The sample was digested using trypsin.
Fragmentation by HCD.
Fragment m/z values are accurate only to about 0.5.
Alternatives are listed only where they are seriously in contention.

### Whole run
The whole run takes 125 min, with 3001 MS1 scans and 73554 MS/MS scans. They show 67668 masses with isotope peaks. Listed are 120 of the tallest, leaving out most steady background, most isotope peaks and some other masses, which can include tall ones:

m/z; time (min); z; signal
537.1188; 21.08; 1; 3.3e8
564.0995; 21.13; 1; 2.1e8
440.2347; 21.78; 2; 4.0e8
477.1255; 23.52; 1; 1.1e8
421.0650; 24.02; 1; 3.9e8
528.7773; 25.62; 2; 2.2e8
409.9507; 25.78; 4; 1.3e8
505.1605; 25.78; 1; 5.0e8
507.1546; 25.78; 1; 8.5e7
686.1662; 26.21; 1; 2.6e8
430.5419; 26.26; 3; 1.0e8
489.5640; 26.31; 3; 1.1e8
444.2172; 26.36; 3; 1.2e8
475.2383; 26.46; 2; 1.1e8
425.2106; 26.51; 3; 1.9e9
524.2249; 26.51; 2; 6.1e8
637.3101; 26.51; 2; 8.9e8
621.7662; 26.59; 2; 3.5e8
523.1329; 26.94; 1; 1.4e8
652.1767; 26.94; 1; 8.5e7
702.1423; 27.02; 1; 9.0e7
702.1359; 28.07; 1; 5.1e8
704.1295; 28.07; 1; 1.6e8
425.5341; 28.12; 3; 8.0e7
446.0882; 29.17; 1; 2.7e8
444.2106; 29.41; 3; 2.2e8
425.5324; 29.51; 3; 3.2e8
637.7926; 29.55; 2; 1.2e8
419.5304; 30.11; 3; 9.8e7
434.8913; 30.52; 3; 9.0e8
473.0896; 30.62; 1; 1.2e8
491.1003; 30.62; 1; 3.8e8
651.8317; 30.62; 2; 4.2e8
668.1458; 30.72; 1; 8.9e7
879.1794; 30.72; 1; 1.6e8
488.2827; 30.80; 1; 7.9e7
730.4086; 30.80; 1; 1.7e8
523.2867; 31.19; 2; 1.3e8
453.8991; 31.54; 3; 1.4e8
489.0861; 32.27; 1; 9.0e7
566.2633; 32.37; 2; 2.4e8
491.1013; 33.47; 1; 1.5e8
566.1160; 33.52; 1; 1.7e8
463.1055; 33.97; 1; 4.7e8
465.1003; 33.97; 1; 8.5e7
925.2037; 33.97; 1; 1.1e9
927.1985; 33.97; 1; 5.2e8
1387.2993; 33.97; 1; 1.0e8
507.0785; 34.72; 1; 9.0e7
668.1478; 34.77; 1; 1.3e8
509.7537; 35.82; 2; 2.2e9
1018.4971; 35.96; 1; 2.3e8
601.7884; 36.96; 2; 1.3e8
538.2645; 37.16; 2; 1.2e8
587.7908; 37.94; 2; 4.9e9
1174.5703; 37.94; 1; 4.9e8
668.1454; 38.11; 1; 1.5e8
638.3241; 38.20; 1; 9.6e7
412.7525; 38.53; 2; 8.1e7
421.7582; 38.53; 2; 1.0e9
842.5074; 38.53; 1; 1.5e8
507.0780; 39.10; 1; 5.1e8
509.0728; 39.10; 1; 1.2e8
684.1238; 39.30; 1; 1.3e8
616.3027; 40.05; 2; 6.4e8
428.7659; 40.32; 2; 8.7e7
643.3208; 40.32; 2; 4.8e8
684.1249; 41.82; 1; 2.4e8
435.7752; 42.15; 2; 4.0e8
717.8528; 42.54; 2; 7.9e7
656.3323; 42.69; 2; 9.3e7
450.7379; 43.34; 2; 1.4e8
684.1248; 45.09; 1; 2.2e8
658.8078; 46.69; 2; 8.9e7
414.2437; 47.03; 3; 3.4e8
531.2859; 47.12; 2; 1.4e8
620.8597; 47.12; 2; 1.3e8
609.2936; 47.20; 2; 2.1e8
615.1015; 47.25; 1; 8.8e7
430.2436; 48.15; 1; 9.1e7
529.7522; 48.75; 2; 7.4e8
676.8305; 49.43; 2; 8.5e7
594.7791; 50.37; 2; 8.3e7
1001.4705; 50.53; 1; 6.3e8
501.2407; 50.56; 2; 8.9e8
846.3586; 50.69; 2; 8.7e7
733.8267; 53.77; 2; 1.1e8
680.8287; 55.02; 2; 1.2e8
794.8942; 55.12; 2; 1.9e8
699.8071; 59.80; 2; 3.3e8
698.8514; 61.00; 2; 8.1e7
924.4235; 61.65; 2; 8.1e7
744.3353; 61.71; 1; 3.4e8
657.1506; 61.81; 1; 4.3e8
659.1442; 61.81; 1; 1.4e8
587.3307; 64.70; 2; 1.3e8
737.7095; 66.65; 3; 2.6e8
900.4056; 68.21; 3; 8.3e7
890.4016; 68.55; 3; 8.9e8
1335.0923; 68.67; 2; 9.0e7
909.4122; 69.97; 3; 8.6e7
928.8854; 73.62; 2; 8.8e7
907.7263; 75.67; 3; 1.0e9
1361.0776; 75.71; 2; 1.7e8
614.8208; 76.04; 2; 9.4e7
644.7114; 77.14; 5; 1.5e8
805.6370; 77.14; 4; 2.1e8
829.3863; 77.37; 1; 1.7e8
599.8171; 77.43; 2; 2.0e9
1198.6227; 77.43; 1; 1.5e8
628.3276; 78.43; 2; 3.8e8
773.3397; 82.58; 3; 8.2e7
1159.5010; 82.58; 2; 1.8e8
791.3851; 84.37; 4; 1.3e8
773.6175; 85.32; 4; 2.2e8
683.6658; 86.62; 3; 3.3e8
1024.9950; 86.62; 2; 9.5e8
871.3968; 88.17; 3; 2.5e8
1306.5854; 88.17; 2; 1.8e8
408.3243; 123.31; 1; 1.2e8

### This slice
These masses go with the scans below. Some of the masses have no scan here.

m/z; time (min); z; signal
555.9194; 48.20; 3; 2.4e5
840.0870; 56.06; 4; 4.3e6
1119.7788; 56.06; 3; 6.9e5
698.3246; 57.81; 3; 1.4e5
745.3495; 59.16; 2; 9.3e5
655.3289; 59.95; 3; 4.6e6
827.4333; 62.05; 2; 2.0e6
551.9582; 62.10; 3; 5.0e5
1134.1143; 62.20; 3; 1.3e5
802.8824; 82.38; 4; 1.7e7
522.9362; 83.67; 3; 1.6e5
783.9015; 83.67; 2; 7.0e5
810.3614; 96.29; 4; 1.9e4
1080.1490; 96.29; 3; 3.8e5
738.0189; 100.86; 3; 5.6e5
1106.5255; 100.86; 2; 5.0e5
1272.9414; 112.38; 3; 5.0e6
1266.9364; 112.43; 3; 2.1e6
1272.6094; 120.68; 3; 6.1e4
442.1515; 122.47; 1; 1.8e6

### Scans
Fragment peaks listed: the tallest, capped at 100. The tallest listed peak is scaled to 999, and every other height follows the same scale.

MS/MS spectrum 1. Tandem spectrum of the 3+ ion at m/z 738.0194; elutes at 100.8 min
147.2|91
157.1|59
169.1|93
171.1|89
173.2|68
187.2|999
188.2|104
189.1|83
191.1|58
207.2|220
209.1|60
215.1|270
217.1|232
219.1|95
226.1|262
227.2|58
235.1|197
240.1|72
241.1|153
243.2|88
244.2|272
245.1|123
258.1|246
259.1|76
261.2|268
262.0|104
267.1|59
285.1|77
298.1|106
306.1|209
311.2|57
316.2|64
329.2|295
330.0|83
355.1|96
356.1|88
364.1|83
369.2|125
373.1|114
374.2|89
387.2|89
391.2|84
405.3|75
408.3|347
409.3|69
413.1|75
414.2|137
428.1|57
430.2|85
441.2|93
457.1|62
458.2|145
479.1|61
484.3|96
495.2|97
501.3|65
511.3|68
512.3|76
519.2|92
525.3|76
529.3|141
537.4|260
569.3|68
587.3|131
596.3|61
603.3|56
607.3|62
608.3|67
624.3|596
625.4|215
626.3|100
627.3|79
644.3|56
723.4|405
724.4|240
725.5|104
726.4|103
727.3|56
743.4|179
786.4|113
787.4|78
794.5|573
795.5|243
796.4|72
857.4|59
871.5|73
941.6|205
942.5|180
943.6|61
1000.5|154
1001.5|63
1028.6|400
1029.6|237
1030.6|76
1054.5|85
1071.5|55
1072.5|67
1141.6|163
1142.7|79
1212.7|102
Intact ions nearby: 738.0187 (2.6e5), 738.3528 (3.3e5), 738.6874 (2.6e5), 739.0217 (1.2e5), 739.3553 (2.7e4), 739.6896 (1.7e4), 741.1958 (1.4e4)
Putative IDs: {"DVNEEGVQEALSFAVSEFNK": 0.99}
Ion assignments:
147.2	y1
261.2	y2
408.3	y3
537.4	y4
624.3	y5
723.4	y6
794.5	y7
941.6	y8
1028.6	y9
1141.6	y10
1212.7	y11
215.1	b2
329.2	b3
458.2	b4
587.3	b5
644.3	b6
743.4	b7
871.5	b8
1000.5	b9
1071.5	b10
243.2	y2-H2O
244.2	y2-NH3
311.2	b3-H2O
441.2	b4-NH3
569.3	b5-H2O
187.2	a2
409.3	y3 M+1
625.4	y5 M+1
724.4	y6 M+1
795.5	y7 M+1
1001.5	b9 M+1
1029.6	y9 M+1
1142.7	y10 M+1

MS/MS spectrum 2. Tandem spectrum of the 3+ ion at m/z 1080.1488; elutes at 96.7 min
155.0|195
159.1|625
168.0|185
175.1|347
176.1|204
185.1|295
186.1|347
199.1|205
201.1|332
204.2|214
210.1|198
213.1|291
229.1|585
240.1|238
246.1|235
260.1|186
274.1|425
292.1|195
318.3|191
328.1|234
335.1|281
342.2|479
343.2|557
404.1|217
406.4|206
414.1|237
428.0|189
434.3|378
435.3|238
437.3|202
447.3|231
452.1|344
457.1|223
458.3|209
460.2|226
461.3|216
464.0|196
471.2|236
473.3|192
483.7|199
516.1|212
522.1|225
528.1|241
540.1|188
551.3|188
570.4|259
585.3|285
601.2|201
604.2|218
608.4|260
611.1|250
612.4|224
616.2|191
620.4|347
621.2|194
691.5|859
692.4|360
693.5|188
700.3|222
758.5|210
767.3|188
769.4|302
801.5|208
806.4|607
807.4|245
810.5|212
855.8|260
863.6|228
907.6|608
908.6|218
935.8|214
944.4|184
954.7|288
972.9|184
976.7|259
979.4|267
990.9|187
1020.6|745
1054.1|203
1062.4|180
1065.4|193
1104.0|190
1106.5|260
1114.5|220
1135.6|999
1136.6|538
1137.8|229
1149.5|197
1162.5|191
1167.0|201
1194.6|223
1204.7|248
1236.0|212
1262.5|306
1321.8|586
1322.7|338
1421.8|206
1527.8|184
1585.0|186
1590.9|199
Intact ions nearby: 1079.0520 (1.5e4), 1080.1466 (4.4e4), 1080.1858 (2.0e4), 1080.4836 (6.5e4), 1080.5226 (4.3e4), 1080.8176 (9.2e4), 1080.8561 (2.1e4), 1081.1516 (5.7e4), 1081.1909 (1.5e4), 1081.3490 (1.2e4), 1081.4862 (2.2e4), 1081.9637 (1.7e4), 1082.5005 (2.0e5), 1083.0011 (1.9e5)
Putative IDs: {"VEIYYSGQWGTVC(+57.02)ENMWDLTDASVVC(+57.02)R": 0.99}
Ion assignments:
175.1	y1
335.1	y2
434.3	y3
620.4	y5
691.5	y6
806.4	y7
907.6	y8
1020.6	y9
1135.6	y10
1321.8	y11
229.1	b2
342.2	b3
318.3	y2-NH3
201.1	a2
159.1	W immonium
692.4	y6 M+1
807.4	y7 M+1
908.6	y8 M+1
1136.6	y10 M+1
1322.7	y11 M+1

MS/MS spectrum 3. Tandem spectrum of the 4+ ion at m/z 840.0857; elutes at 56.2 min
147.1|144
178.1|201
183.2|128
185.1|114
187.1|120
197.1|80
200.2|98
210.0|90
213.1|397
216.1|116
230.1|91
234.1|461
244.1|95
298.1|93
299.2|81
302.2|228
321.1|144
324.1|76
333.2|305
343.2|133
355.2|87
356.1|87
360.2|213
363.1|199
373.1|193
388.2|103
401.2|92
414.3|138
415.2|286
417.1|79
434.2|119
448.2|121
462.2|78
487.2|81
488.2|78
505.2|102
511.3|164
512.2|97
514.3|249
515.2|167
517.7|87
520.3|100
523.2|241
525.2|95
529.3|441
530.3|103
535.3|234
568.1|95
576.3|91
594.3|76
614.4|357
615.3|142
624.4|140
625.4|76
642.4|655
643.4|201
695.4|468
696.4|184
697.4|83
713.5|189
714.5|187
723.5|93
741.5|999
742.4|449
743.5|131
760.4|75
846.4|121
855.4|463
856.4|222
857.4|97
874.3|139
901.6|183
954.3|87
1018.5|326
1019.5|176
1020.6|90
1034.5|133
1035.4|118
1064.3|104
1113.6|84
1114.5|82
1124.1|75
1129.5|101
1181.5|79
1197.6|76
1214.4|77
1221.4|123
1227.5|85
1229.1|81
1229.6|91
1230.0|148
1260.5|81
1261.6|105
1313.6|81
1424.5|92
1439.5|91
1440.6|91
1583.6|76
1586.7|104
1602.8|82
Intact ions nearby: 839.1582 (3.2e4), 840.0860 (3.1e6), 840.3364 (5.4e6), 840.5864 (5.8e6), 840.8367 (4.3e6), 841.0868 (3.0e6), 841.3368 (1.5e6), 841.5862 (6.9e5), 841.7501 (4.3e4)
Putative IDs: {"KVDADLVC(+57.02)PDFC(+57.02)C(+57.02)GHC(+57.02)YNQYC(+57.02)C(+57.02)SDVSK": 0.99}
Ion assignments:
147.1	y1
234.1	y2
333.2	y3
448.2	y4
535.3	y5
695.4	y6
855.4	y7
1018.5	y8
1260.5	y10
1583.6	y12
1229.1	y19++
343.2	b3
414.3	b4
529.3	b5
642.4	b6
741.5	b7
901.6	b8
1113.6	b10
1129.5	y9-NH3
511.3	b5-H2O
624.4	b6-H2O
723.5	b7-H2O
200.2	a2
614.4	a6
713.5	a7
530.3	b5 M+1
643.4	b6 M+1
696.4	y6 M+1
742.4	b7 M+1
856.4	y7 M+1
1019.5	y8 M+1

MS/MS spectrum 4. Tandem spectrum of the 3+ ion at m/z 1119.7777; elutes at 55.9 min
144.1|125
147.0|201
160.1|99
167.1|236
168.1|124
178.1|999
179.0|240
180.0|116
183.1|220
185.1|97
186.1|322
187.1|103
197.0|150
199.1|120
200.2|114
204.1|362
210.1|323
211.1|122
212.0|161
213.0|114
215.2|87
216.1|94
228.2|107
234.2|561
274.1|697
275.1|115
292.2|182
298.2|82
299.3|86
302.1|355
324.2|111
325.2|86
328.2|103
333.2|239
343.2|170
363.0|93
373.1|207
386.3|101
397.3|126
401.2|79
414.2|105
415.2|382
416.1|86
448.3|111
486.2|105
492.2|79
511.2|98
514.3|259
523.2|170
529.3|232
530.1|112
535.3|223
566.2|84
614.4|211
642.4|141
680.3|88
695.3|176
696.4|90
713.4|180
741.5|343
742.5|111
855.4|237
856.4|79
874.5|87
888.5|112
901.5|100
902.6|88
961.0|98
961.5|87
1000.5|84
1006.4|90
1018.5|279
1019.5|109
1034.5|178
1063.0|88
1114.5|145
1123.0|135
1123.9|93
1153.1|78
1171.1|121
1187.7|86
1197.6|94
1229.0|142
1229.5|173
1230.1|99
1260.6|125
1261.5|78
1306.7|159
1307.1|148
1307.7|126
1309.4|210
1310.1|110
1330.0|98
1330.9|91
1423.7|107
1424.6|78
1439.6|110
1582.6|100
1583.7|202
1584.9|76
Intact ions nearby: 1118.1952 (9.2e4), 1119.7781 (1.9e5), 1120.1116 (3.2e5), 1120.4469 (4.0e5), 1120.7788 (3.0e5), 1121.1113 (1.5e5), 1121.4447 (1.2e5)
Same neutral mass as scan 3, at another charge and at about the same time. Recurring here: that scan's y3, y4, y5, y6, y7, y8, y12 and y19++.
Putative IDs: {"KVDADLVC(+57.02)PDFC(+57.02)C(+57.02)GHC(+57.02)YNQYC(+57.02)C(+57.02)SDVSK": 0.99}
Ion assignments:
147.0	y1
234.2	y2
333.2	y3
448.3	y4
535.3	y5
695.3	y6
855.4	y7
1018.5	y8
1423.7	y11
1583.7	y12
1123.0	y17++
1229.0	y19++
228.2	b2
343.2	b3
414.2	b4
529.3	b5
642.4	b6
741.5	b7
901.5	b8
1260.6	b11
216.1	y2-H2O
1000.5	y8-H2O
397.3	b4-NH3
386.3	a4
614.4	a6
713.4	a7
696.4	y6 M+1
742.5	b7 M+1
856.4	y7 M+1
1019.5	y8 M+1
1261.5	b11 M+1
1424.6	y11 M+1

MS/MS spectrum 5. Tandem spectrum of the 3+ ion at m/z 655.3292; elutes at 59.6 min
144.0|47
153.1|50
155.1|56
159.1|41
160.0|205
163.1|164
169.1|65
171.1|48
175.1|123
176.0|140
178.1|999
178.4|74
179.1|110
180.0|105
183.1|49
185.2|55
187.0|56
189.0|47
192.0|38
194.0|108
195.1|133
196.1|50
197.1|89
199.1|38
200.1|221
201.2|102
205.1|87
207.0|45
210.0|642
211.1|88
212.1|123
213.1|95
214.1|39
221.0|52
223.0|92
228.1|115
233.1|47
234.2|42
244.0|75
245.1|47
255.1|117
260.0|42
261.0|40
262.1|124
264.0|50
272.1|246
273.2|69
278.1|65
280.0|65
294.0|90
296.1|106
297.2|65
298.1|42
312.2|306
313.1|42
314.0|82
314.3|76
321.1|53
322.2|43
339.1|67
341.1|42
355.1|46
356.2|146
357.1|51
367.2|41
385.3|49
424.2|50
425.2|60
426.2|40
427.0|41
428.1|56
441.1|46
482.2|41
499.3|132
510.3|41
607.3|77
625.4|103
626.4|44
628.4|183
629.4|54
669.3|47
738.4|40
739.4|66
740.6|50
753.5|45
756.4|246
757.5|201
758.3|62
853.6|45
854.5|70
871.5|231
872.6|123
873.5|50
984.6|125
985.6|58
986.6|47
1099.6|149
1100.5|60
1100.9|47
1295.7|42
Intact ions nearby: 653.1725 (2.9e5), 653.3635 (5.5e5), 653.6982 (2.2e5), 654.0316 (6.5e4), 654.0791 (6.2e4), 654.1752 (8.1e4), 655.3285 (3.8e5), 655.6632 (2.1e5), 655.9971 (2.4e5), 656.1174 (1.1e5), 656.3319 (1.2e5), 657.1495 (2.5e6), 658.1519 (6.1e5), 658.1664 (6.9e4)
Putative IDs: {"NLQPDTPVDIN(+0.98)QENIPR": 0.80, "NLQPDTPVDINQ(+0.98)ENIPR": 0.15}
The fragments leave the site open.
Ion assignments for the first candidate:
175.1	y1
272.1	y2
385.3	y3
499.3	y4
628.4	y5
756.4	y6
871.5	y7
984.6	y8
1099.6	y9
1295.7	y11
228.1	b2
356.2	b3
669.3	b6
255.1	y2-NH3
367.2	y3-H2O
739.4	y6-NH3
210.0	b2-H2O
200.1	a2
357.1	b3 M+1
629.4	y5 M+1
872.6	y7 M+1
985.6	y8 M+1
1100.5	y9 M+1

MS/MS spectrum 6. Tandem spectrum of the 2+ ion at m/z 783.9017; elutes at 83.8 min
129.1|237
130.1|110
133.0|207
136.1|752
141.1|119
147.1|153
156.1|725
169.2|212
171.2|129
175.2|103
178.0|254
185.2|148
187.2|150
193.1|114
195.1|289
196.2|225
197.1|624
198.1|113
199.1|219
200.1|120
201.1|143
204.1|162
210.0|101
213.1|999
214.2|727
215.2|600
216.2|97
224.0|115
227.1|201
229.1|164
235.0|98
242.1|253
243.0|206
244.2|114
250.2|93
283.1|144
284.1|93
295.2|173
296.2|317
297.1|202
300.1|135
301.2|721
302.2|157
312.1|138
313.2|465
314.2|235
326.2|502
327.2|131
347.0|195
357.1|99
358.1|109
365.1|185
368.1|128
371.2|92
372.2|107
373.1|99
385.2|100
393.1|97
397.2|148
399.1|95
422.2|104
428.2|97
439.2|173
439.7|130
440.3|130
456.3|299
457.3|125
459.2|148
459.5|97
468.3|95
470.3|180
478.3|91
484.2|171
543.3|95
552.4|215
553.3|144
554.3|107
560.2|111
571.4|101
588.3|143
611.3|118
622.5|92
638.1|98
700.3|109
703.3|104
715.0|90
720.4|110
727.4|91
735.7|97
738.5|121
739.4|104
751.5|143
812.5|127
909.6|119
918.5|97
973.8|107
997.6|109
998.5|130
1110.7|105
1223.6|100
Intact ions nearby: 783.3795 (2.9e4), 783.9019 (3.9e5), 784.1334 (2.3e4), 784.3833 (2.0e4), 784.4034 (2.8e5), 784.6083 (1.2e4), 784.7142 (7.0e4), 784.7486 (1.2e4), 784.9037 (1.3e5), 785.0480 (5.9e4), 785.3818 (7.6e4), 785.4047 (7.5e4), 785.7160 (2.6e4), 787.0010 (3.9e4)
Putative IDs: {"QLAC(+57.02)GEGLADLIIGH": 0.99}
Ion assignments:
156.1	y1
213.1	y2
326.2	y3
439.2	y4
552.4	y5
738.5	y7
242.1	b2
313.2	b3
224.0	b2-H2O
295.2	b3-H2O
296.2	b3-NH3
1223.6	b12-H2O

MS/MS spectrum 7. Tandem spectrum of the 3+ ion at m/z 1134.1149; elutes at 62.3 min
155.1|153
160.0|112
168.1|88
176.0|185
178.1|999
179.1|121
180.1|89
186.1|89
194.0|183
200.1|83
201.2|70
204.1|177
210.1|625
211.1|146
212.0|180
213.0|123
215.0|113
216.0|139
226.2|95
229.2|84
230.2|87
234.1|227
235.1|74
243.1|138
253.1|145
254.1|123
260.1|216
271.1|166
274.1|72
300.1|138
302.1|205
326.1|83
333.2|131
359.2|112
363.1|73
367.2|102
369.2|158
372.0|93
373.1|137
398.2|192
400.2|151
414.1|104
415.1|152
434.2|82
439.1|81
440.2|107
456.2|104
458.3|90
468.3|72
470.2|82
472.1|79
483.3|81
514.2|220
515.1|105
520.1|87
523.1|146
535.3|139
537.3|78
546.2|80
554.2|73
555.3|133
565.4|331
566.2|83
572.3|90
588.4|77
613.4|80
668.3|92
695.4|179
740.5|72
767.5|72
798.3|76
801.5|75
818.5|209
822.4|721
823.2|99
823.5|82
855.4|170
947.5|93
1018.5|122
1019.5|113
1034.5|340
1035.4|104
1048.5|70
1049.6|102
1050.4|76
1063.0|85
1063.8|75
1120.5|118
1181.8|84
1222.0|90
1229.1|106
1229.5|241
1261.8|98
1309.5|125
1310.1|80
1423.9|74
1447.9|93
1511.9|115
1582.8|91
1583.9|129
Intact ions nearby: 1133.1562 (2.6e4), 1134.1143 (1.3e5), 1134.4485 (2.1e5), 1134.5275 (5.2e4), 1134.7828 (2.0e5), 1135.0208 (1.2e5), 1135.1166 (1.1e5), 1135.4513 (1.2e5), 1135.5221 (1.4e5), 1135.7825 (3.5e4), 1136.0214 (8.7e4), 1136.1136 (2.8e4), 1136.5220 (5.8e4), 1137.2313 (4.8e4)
Compared with scan 3, the neutral mass is about 43.01 Da heavier. Shared peaks include that scan's y2, y3, y5, y6, y7, y8 and y19++. Moved by the same mass: scan 3's b5 to 572.3.
Putative IDs: {"(+43.01)-KVDADLVC(+57.02)PDFC(+57.02)C(+57.02)GHC(+57.02)YNQYC(+57.02)C(+57.02)SDVSK": 0.90}
Ion assignments:
234.1	y2
333.2	y3
535.3	y5
695.4	y6
855.4	y7
1018.5	y8
1049.6	y16++
1229.1	y19++
271.1	b2
229.2	b4++
572.3	b5
253.1	b2-H2O
369.2	b3-NH3
440.2	b4-NH3
554.2	b5-H2O
555.3	b5-NH3
668.3	b6-NH3
767.5	b7-NH3

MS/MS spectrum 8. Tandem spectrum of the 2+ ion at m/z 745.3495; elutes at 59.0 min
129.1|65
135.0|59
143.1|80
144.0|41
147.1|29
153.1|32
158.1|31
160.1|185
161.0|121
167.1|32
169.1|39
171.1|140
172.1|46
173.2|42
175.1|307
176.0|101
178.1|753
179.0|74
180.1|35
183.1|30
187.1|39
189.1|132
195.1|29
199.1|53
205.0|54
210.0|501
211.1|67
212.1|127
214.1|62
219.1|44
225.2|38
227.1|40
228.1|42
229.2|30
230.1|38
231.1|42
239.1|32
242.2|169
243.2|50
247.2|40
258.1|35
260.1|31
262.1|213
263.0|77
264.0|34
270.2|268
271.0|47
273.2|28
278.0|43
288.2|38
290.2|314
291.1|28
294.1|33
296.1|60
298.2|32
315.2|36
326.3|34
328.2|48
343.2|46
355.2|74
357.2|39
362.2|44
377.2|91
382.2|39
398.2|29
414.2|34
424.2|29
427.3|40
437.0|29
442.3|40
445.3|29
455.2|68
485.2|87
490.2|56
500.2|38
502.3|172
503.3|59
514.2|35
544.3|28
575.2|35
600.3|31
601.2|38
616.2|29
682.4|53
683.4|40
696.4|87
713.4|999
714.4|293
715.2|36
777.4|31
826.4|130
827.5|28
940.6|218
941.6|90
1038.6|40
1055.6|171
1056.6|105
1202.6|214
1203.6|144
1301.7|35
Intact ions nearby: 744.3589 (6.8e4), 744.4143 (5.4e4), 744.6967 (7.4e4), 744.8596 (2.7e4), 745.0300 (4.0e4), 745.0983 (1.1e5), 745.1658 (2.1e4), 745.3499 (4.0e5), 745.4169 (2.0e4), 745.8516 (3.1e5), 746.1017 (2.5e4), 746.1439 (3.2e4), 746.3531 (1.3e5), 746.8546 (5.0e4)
Putative IDs: {"STVFDNLPNPDDR": 0.99}
Ion assignments:
175.1	y1
290.2	y2
502.3	y4
616.2	y5
713.4	y6
826.4	y7
940.6	y8
1055.6	y9
1202.6	y10
1301.7	y11
189.1	b2
288.2	b3
777.4	b7
273.2	y2-NH3
485.2	y4-NH3
696.4	y6-NH3
1038.6	y9-NH3
171.1	b2-H2O
270.2	b3-H2O
503.3	y4 M+1
714.4	y6 M+1
827.5	y7 M+1
941.6	y8 M+1
1056.6	y9 M+1
1203.6	y10 M+1

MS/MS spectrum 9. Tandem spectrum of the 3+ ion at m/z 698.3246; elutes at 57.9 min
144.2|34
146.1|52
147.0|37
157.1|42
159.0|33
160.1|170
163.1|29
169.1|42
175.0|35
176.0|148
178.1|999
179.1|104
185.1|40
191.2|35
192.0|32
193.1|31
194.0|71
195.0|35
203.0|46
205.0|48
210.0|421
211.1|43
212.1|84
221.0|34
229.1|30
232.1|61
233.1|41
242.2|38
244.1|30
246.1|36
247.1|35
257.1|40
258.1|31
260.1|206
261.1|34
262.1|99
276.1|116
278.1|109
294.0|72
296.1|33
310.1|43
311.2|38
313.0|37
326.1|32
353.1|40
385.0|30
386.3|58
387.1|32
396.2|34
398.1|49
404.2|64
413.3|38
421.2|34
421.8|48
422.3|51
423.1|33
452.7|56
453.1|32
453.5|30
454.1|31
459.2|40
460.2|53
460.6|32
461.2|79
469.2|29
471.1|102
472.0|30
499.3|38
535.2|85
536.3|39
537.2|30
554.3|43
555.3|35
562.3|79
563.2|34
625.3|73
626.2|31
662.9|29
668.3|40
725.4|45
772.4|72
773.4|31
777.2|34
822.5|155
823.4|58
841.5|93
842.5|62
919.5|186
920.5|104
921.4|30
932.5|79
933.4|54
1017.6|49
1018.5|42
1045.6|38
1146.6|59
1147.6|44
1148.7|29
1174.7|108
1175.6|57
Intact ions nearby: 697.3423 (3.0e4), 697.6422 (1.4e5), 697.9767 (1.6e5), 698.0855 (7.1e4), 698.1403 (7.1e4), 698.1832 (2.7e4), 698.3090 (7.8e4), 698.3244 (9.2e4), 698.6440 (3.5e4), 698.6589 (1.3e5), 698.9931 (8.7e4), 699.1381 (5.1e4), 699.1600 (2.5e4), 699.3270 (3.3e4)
Putative IDs: {"(+57.02)-AQRPDFC(+57.02)LEPPYTGPC(+57.02)K": 0.75}
Ion assignments:
404.2	y3
461.2	y4
562.3	y5
725.4	y6
822.5	y7
919.5	y8
460.2	y8++
257.1	b2
413.3	b3
625.3	b5
772.4	b6
932.5	b7
1045.6	b8
1174.7	b9
396.2	b3-NH3
563.2	y5 M+1
626.2	b5 M+1
773.4	b6 M+1
823.4	y7 M+1
920.5	y8 M+1
933.4	b7 M+1
1175.6	b9 M+1

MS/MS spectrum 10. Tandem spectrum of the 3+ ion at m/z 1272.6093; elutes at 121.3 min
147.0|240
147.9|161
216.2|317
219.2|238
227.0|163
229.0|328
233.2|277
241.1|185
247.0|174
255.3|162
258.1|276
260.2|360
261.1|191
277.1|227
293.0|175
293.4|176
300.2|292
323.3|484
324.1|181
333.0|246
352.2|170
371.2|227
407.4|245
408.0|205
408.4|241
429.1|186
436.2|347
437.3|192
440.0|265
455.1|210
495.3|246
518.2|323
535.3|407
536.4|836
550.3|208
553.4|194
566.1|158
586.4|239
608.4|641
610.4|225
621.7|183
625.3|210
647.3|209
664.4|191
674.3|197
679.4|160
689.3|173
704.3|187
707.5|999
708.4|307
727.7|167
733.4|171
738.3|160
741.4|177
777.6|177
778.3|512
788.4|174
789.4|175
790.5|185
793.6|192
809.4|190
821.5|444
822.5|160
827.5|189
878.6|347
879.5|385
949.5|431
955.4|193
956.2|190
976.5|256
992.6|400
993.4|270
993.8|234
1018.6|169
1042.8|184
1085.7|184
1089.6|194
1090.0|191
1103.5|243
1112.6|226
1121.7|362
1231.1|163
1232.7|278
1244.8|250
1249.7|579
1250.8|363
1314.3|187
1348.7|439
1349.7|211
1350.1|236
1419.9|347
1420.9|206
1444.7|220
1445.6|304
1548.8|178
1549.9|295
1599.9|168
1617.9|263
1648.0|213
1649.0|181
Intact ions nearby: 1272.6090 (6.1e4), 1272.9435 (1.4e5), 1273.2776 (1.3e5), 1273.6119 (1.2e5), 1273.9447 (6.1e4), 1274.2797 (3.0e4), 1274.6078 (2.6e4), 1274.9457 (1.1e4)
Putative IDs: {"ATPPQIVNGDQYC(+57.02)GDYELFVEAVEQNTLQEFLK": 0.99}
Ion assignments:
260.2	y2
407.4	y3
536.4	y4
664.4	y5
777.6	y6
992.6	y8
1249.7	y10
1348.7	y11
1419.9	y12
1548.8	y13
1648.0	y14
495.3	b5
608.4	b6
707.5	b7
821.5	b8
1121.7	b11
1444.7	b13
1232.7	y10-NH3
440.0	y7++ or b9++
878.6	y7 or b9
708.4	b7 M+1
822.5	b8 M+1
993.4	y8 M+1
1250.8	y10 M+1
1349.7	y11 M+1
1420.9	y12 M+1
1649.0	y14 M+1

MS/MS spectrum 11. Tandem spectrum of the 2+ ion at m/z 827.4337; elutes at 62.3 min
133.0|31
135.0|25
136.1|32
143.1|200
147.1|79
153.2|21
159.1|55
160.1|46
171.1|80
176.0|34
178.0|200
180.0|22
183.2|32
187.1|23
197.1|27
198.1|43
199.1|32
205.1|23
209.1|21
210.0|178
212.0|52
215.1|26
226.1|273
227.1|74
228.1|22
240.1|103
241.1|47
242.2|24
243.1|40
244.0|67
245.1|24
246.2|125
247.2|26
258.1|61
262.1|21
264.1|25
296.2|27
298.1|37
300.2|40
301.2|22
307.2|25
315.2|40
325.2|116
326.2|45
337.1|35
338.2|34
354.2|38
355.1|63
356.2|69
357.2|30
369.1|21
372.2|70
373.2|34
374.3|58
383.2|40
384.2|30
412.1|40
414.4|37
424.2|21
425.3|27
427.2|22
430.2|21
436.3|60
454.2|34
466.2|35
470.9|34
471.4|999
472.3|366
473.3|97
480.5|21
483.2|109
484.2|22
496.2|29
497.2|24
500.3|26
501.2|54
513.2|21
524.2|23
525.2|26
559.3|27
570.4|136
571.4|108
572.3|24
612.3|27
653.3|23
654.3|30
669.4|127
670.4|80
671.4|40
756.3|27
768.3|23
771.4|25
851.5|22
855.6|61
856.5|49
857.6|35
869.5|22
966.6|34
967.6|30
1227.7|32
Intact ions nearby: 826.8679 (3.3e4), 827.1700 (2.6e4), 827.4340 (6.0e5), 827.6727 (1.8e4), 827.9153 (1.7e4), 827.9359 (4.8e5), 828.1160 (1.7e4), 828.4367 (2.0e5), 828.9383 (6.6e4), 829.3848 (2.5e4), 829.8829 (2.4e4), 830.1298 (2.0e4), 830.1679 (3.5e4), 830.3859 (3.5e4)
Putative IDs: {"GIEQNEQWVVPQVK": 0.99}
Ion assignments:
147.1	y1
246.2	y2
374.3	y3
471.4	y4
570.4	y5
669.4	y6
855.6	y7
171.1	b2
300.2	b3
153.2	b2-H2O
524.2	b5-H2O
525.2	b5-NH3
653.3	b6-H2O
654.3	b6-NH3
143.1	a2
159.1	W immonium
472.3	y4 M+1

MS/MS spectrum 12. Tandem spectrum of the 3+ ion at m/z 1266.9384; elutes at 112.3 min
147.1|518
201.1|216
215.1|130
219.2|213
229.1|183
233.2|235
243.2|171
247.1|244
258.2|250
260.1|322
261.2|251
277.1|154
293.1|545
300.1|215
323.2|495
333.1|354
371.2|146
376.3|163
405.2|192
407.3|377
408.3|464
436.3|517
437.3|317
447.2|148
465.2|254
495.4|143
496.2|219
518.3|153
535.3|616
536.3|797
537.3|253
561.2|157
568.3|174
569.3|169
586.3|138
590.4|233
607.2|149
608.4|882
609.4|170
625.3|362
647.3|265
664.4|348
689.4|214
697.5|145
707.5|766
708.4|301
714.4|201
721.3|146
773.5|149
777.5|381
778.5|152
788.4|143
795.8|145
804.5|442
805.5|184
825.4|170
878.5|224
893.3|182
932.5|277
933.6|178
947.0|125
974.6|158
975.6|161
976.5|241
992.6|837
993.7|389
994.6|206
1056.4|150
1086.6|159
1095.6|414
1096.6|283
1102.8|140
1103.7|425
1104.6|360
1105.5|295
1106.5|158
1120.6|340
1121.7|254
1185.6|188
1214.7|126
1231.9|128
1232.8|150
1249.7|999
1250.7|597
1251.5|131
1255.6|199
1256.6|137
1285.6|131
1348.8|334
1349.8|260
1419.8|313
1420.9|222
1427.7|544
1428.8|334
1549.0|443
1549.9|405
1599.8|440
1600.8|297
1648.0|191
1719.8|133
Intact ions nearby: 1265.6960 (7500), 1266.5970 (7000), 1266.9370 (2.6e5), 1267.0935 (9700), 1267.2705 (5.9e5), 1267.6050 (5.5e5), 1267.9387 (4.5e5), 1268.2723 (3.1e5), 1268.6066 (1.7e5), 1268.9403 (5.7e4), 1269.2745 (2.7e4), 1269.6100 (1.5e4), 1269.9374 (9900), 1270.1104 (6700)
Compared with scan 10, this peptide measures about 17.01 Da lighter. Recurring here: that scan's y5, y6, y8, y10, y11, y12, y13 and y14. Shifted by that mass: that scan's b8 to 804.5, b13 to 1427.7.
Putative IDs: {"ATPPQIVN(-17.03)GDQYC(+57.02)GDYELFVEAVEQNTLQEFLK": 0.60, "ATPPQIVNGDQ(-17.03)YC(+57.02)GDYELFVEAVEQNTLQEFLK": 0.10}
The fragments leave the site open.
Ion assignments for the first candidate:
147.1	y1
260.1	y2
407.3	y3
536.3	y4
664.4	y5
777.5	y6
878.5	y7
992.6	y8
1120.6	y9
1249.7	y10
1348.8	y11
1419.8	y12
1549.0	y13
1648.0	y14
495.4	b5
608.4	b6
707.5	b7
804.5	b8
976.5	b10
1427.7	b13
1599.8	b15
243.2	y2-NH3
518.3	y4-H2O
974.6	y8-H2O
975.6	y8-NH3
1103.7	y9-NH3
590.4	b6-H2O
689.4	b7-H2O
1086.6	b11-H2O
537.3	y4 M+1
609.4	b6 M+1
708.4	b7 M+1
778.5	y6 M+1
805.5	b8 M+1
993.7	y8 M+1
1121.7	y9 M+1
1250.7	y10 M+1
1349.8	y11 M+1
1420.9	y12 M+1
1428.8	b13 M+1
1549.9	y13 M+1
1600.8	b15 M+1

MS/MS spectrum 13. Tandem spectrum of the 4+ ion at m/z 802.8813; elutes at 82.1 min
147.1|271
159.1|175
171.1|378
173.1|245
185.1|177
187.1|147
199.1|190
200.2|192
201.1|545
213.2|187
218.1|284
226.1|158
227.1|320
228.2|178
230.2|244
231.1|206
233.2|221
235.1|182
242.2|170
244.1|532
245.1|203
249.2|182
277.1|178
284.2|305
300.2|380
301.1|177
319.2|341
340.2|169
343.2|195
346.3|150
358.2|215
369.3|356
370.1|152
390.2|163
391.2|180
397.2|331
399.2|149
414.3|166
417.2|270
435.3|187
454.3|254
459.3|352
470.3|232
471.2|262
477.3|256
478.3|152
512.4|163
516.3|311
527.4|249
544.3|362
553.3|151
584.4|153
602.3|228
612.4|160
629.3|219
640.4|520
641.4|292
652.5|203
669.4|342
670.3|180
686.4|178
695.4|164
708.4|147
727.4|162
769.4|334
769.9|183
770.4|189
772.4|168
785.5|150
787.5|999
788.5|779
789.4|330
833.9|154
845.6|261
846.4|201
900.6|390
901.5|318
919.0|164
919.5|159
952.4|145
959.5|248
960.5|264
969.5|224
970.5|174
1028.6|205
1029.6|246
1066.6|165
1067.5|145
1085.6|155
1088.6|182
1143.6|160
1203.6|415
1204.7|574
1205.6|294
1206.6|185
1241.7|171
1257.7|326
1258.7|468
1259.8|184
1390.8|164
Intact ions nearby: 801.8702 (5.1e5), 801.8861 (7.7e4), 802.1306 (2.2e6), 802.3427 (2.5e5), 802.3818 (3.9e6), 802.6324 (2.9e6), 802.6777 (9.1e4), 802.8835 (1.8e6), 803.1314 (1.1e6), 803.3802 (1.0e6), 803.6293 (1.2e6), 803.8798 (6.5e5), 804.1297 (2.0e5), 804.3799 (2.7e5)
Putative IDs: unassigned

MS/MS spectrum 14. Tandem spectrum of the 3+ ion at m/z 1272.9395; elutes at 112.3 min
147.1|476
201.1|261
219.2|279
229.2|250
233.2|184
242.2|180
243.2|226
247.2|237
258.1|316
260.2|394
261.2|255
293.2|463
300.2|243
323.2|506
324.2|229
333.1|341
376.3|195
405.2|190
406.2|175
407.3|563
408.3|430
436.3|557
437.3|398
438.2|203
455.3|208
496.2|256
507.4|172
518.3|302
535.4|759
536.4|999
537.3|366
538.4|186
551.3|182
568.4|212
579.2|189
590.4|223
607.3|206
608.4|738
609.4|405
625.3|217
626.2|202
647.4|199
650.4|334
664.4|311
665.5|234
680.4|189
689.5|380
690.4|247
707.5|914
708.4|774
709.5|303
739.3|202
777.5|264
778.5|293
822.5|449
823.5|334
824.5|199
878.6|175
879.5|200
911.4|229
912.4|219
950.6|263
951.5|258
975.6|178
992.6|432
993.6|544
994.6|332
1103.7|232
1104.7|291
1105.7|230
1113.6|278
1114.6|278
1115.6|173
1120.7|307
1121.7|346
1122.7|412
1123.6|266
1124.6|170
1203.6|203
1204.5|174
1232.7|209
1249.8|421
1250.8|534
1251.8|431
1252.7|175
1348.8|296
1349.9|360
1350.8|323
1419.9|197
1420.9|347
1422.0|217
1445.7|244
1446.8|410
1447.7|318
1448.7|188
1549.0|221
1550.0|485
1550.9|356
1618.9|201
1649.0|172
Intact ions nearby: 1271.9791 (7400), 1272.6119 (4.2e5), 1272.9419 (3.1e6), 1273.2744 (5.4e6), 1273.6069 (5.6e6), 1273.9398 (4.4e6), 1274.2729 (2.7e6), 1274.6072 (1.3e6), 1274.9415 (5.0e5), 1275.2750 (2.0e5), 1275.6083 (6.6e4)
Compared with scan 10, the neutral mass is about 0.99 Da heavier. Recurring here: that scan's y4, y5, y6, y8, y10, y11, y12 and y13.
Putative IDs: {"ATPPQIVN(+0.98)GDQYC(+57.02)GDYELFVEAVEQNTLQEFLK": 0.80, "ATPPQ(+0.98)IVNGDQYC(+57.02)GDYELFVEAVEQNTLQEFLK": 0.10}
The fragments leave the site open.
Ion assignments for the first candidate:
147.1	y1
260.2	y2
407.3	y3
536.4	y4
664.4	y5
777.5	y6
878.6	y7
992.6	y8
1120.7	y9
1249.8	y10
1348.8	y11
1419.9	y12
1549.0	y13
608.4	b6
707.5	b7
822.5	b8
879.5	b9
1122.7	b11
1445.7	b13
647.4	y5-NH3
975.6	y8-NH3
1103.7	y9-NH3
590.4	b6-H2O
689.5	b7-H2O
1104.7	b11-H2O
242.2	a3 or y2-H2O
537.3	y4 M+1
1105.7	b11-H2O M+1
1123.6	b11 M+1

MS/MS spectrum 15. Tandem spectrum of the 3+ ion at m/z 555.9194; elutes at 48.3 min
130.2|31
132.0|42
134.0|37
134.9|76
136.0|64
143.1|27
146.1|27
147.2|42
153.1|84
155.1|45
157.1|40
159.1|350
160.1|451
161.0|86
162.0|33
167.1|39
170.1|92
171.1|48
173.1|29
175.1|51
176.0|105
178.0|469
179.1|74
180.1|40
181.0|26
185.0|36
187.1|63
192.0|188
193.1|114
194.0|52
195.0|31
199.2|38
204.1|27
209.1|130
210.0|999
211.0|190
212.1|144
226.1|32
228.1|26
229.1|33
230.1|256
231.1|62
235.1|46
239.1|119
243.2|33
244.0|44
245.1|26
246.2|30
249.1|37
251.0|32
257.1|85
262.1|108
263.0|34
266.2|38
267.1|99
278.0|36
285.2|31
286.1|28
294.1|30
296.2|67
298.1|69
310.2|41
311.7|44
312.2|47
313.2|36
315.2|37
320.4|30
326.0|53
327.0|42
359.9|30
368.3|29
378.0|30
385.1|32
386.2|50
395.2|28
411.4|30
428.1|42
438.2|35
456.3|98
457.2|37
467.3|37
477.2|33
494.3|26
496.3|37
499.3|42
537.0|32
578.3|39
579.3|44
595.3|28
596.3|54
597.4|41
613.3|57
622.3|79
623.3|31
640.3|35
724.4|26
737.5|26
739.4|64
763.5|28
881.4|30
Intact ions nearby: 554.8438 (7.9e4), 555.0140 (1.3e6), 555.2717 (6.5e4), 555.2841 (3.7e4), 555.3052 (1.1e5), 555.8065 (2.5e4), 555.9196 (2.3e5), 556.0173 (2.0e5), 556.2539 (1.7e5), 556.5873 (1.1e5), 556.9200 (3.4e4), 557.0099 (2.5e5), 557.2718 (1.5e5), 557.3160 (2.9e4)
Putative IDs: {"AHSC(+57.02)PSVWQNIEHT": 0.98}
Ion assignments:
257.1	y2
386.2	y3
499.3	y4
613.3	y5
209.1	b2
296.2	b3
456.3	b4
640.3	b6
739.4	b7
239.1	y2-H2O
159.1	W immonium
457.2	b4 M+1

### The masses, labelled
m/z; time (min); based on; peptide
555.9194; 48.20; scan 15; AHSC(+57.02)PSVWQNIEHT
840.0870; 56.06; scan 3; KVDADLVC(+57.02)PDFC(+57.02)C(+57.02)GHC(+57.02)YNQYC(+57.02)C(+57.02)SDVSK
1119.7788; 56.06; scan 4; KVDADLVC(+57.02)PDFC(+57.02)C(+57.02)GHC(+57.02)YNQYC(+57.02)C(+57.02)SDVSK
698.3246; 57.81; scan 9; (+57.02)-AQRPDFC(+57.02)LEPPYTGPC(+57.02)K (uncertain)
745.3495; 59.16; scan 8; STVFDNLPNPDDR
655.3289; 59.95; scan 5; NLQPDTPVDIN(+0.98)QENIPR (site uncertain)
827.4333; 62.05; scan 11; GIEQNEQWVVPQVK
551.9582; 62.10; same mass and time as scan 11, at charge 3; GIEQNEQWVVPQVK
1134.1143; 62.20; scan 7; (+43.01)-KVDADLVC(+57.02)PDFC(+57.02)C(+57.02)GHC(+57.02)YNQYC(+57.02)C(+57.02)SDVSK
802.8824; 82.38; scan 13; unknown
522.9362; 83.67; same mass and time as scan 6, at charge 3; QLAC(+57.02)GEGLADLIIGH
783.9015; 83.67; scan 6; QLAC(+57.02)GEGLADLIIGH
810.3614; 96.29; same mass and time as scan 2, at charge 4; VEIYYSGQWGTVC(+57.02)ENMWDLTDASVVC(+57.02)R
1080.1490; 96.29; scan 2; VEIYYSGQWGTVC(+57.02)ENMWDLTDASVVC(+57.02)R
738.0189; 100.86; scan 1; DVNEEGVQEALSFAVSEFNK
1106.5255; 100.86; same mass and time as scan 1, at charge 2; DVNEEGVQEALSFAVSEFNK
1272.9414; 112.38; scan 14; ATPPQIVN(+0.98)GDQYC(+57.02)GDYELFVEAVEQNTLQEFLK (site uncertain)
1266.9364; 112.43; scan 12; ATPPQIVN(-17.03)GDQYC(+57.02)GDYELFVEAVEQNTLQEFLK (uncertain)
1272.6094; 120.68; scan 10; ATPPQIVNGDQYC(+57.02)GDYELFVEAVEQNTLQEFLK
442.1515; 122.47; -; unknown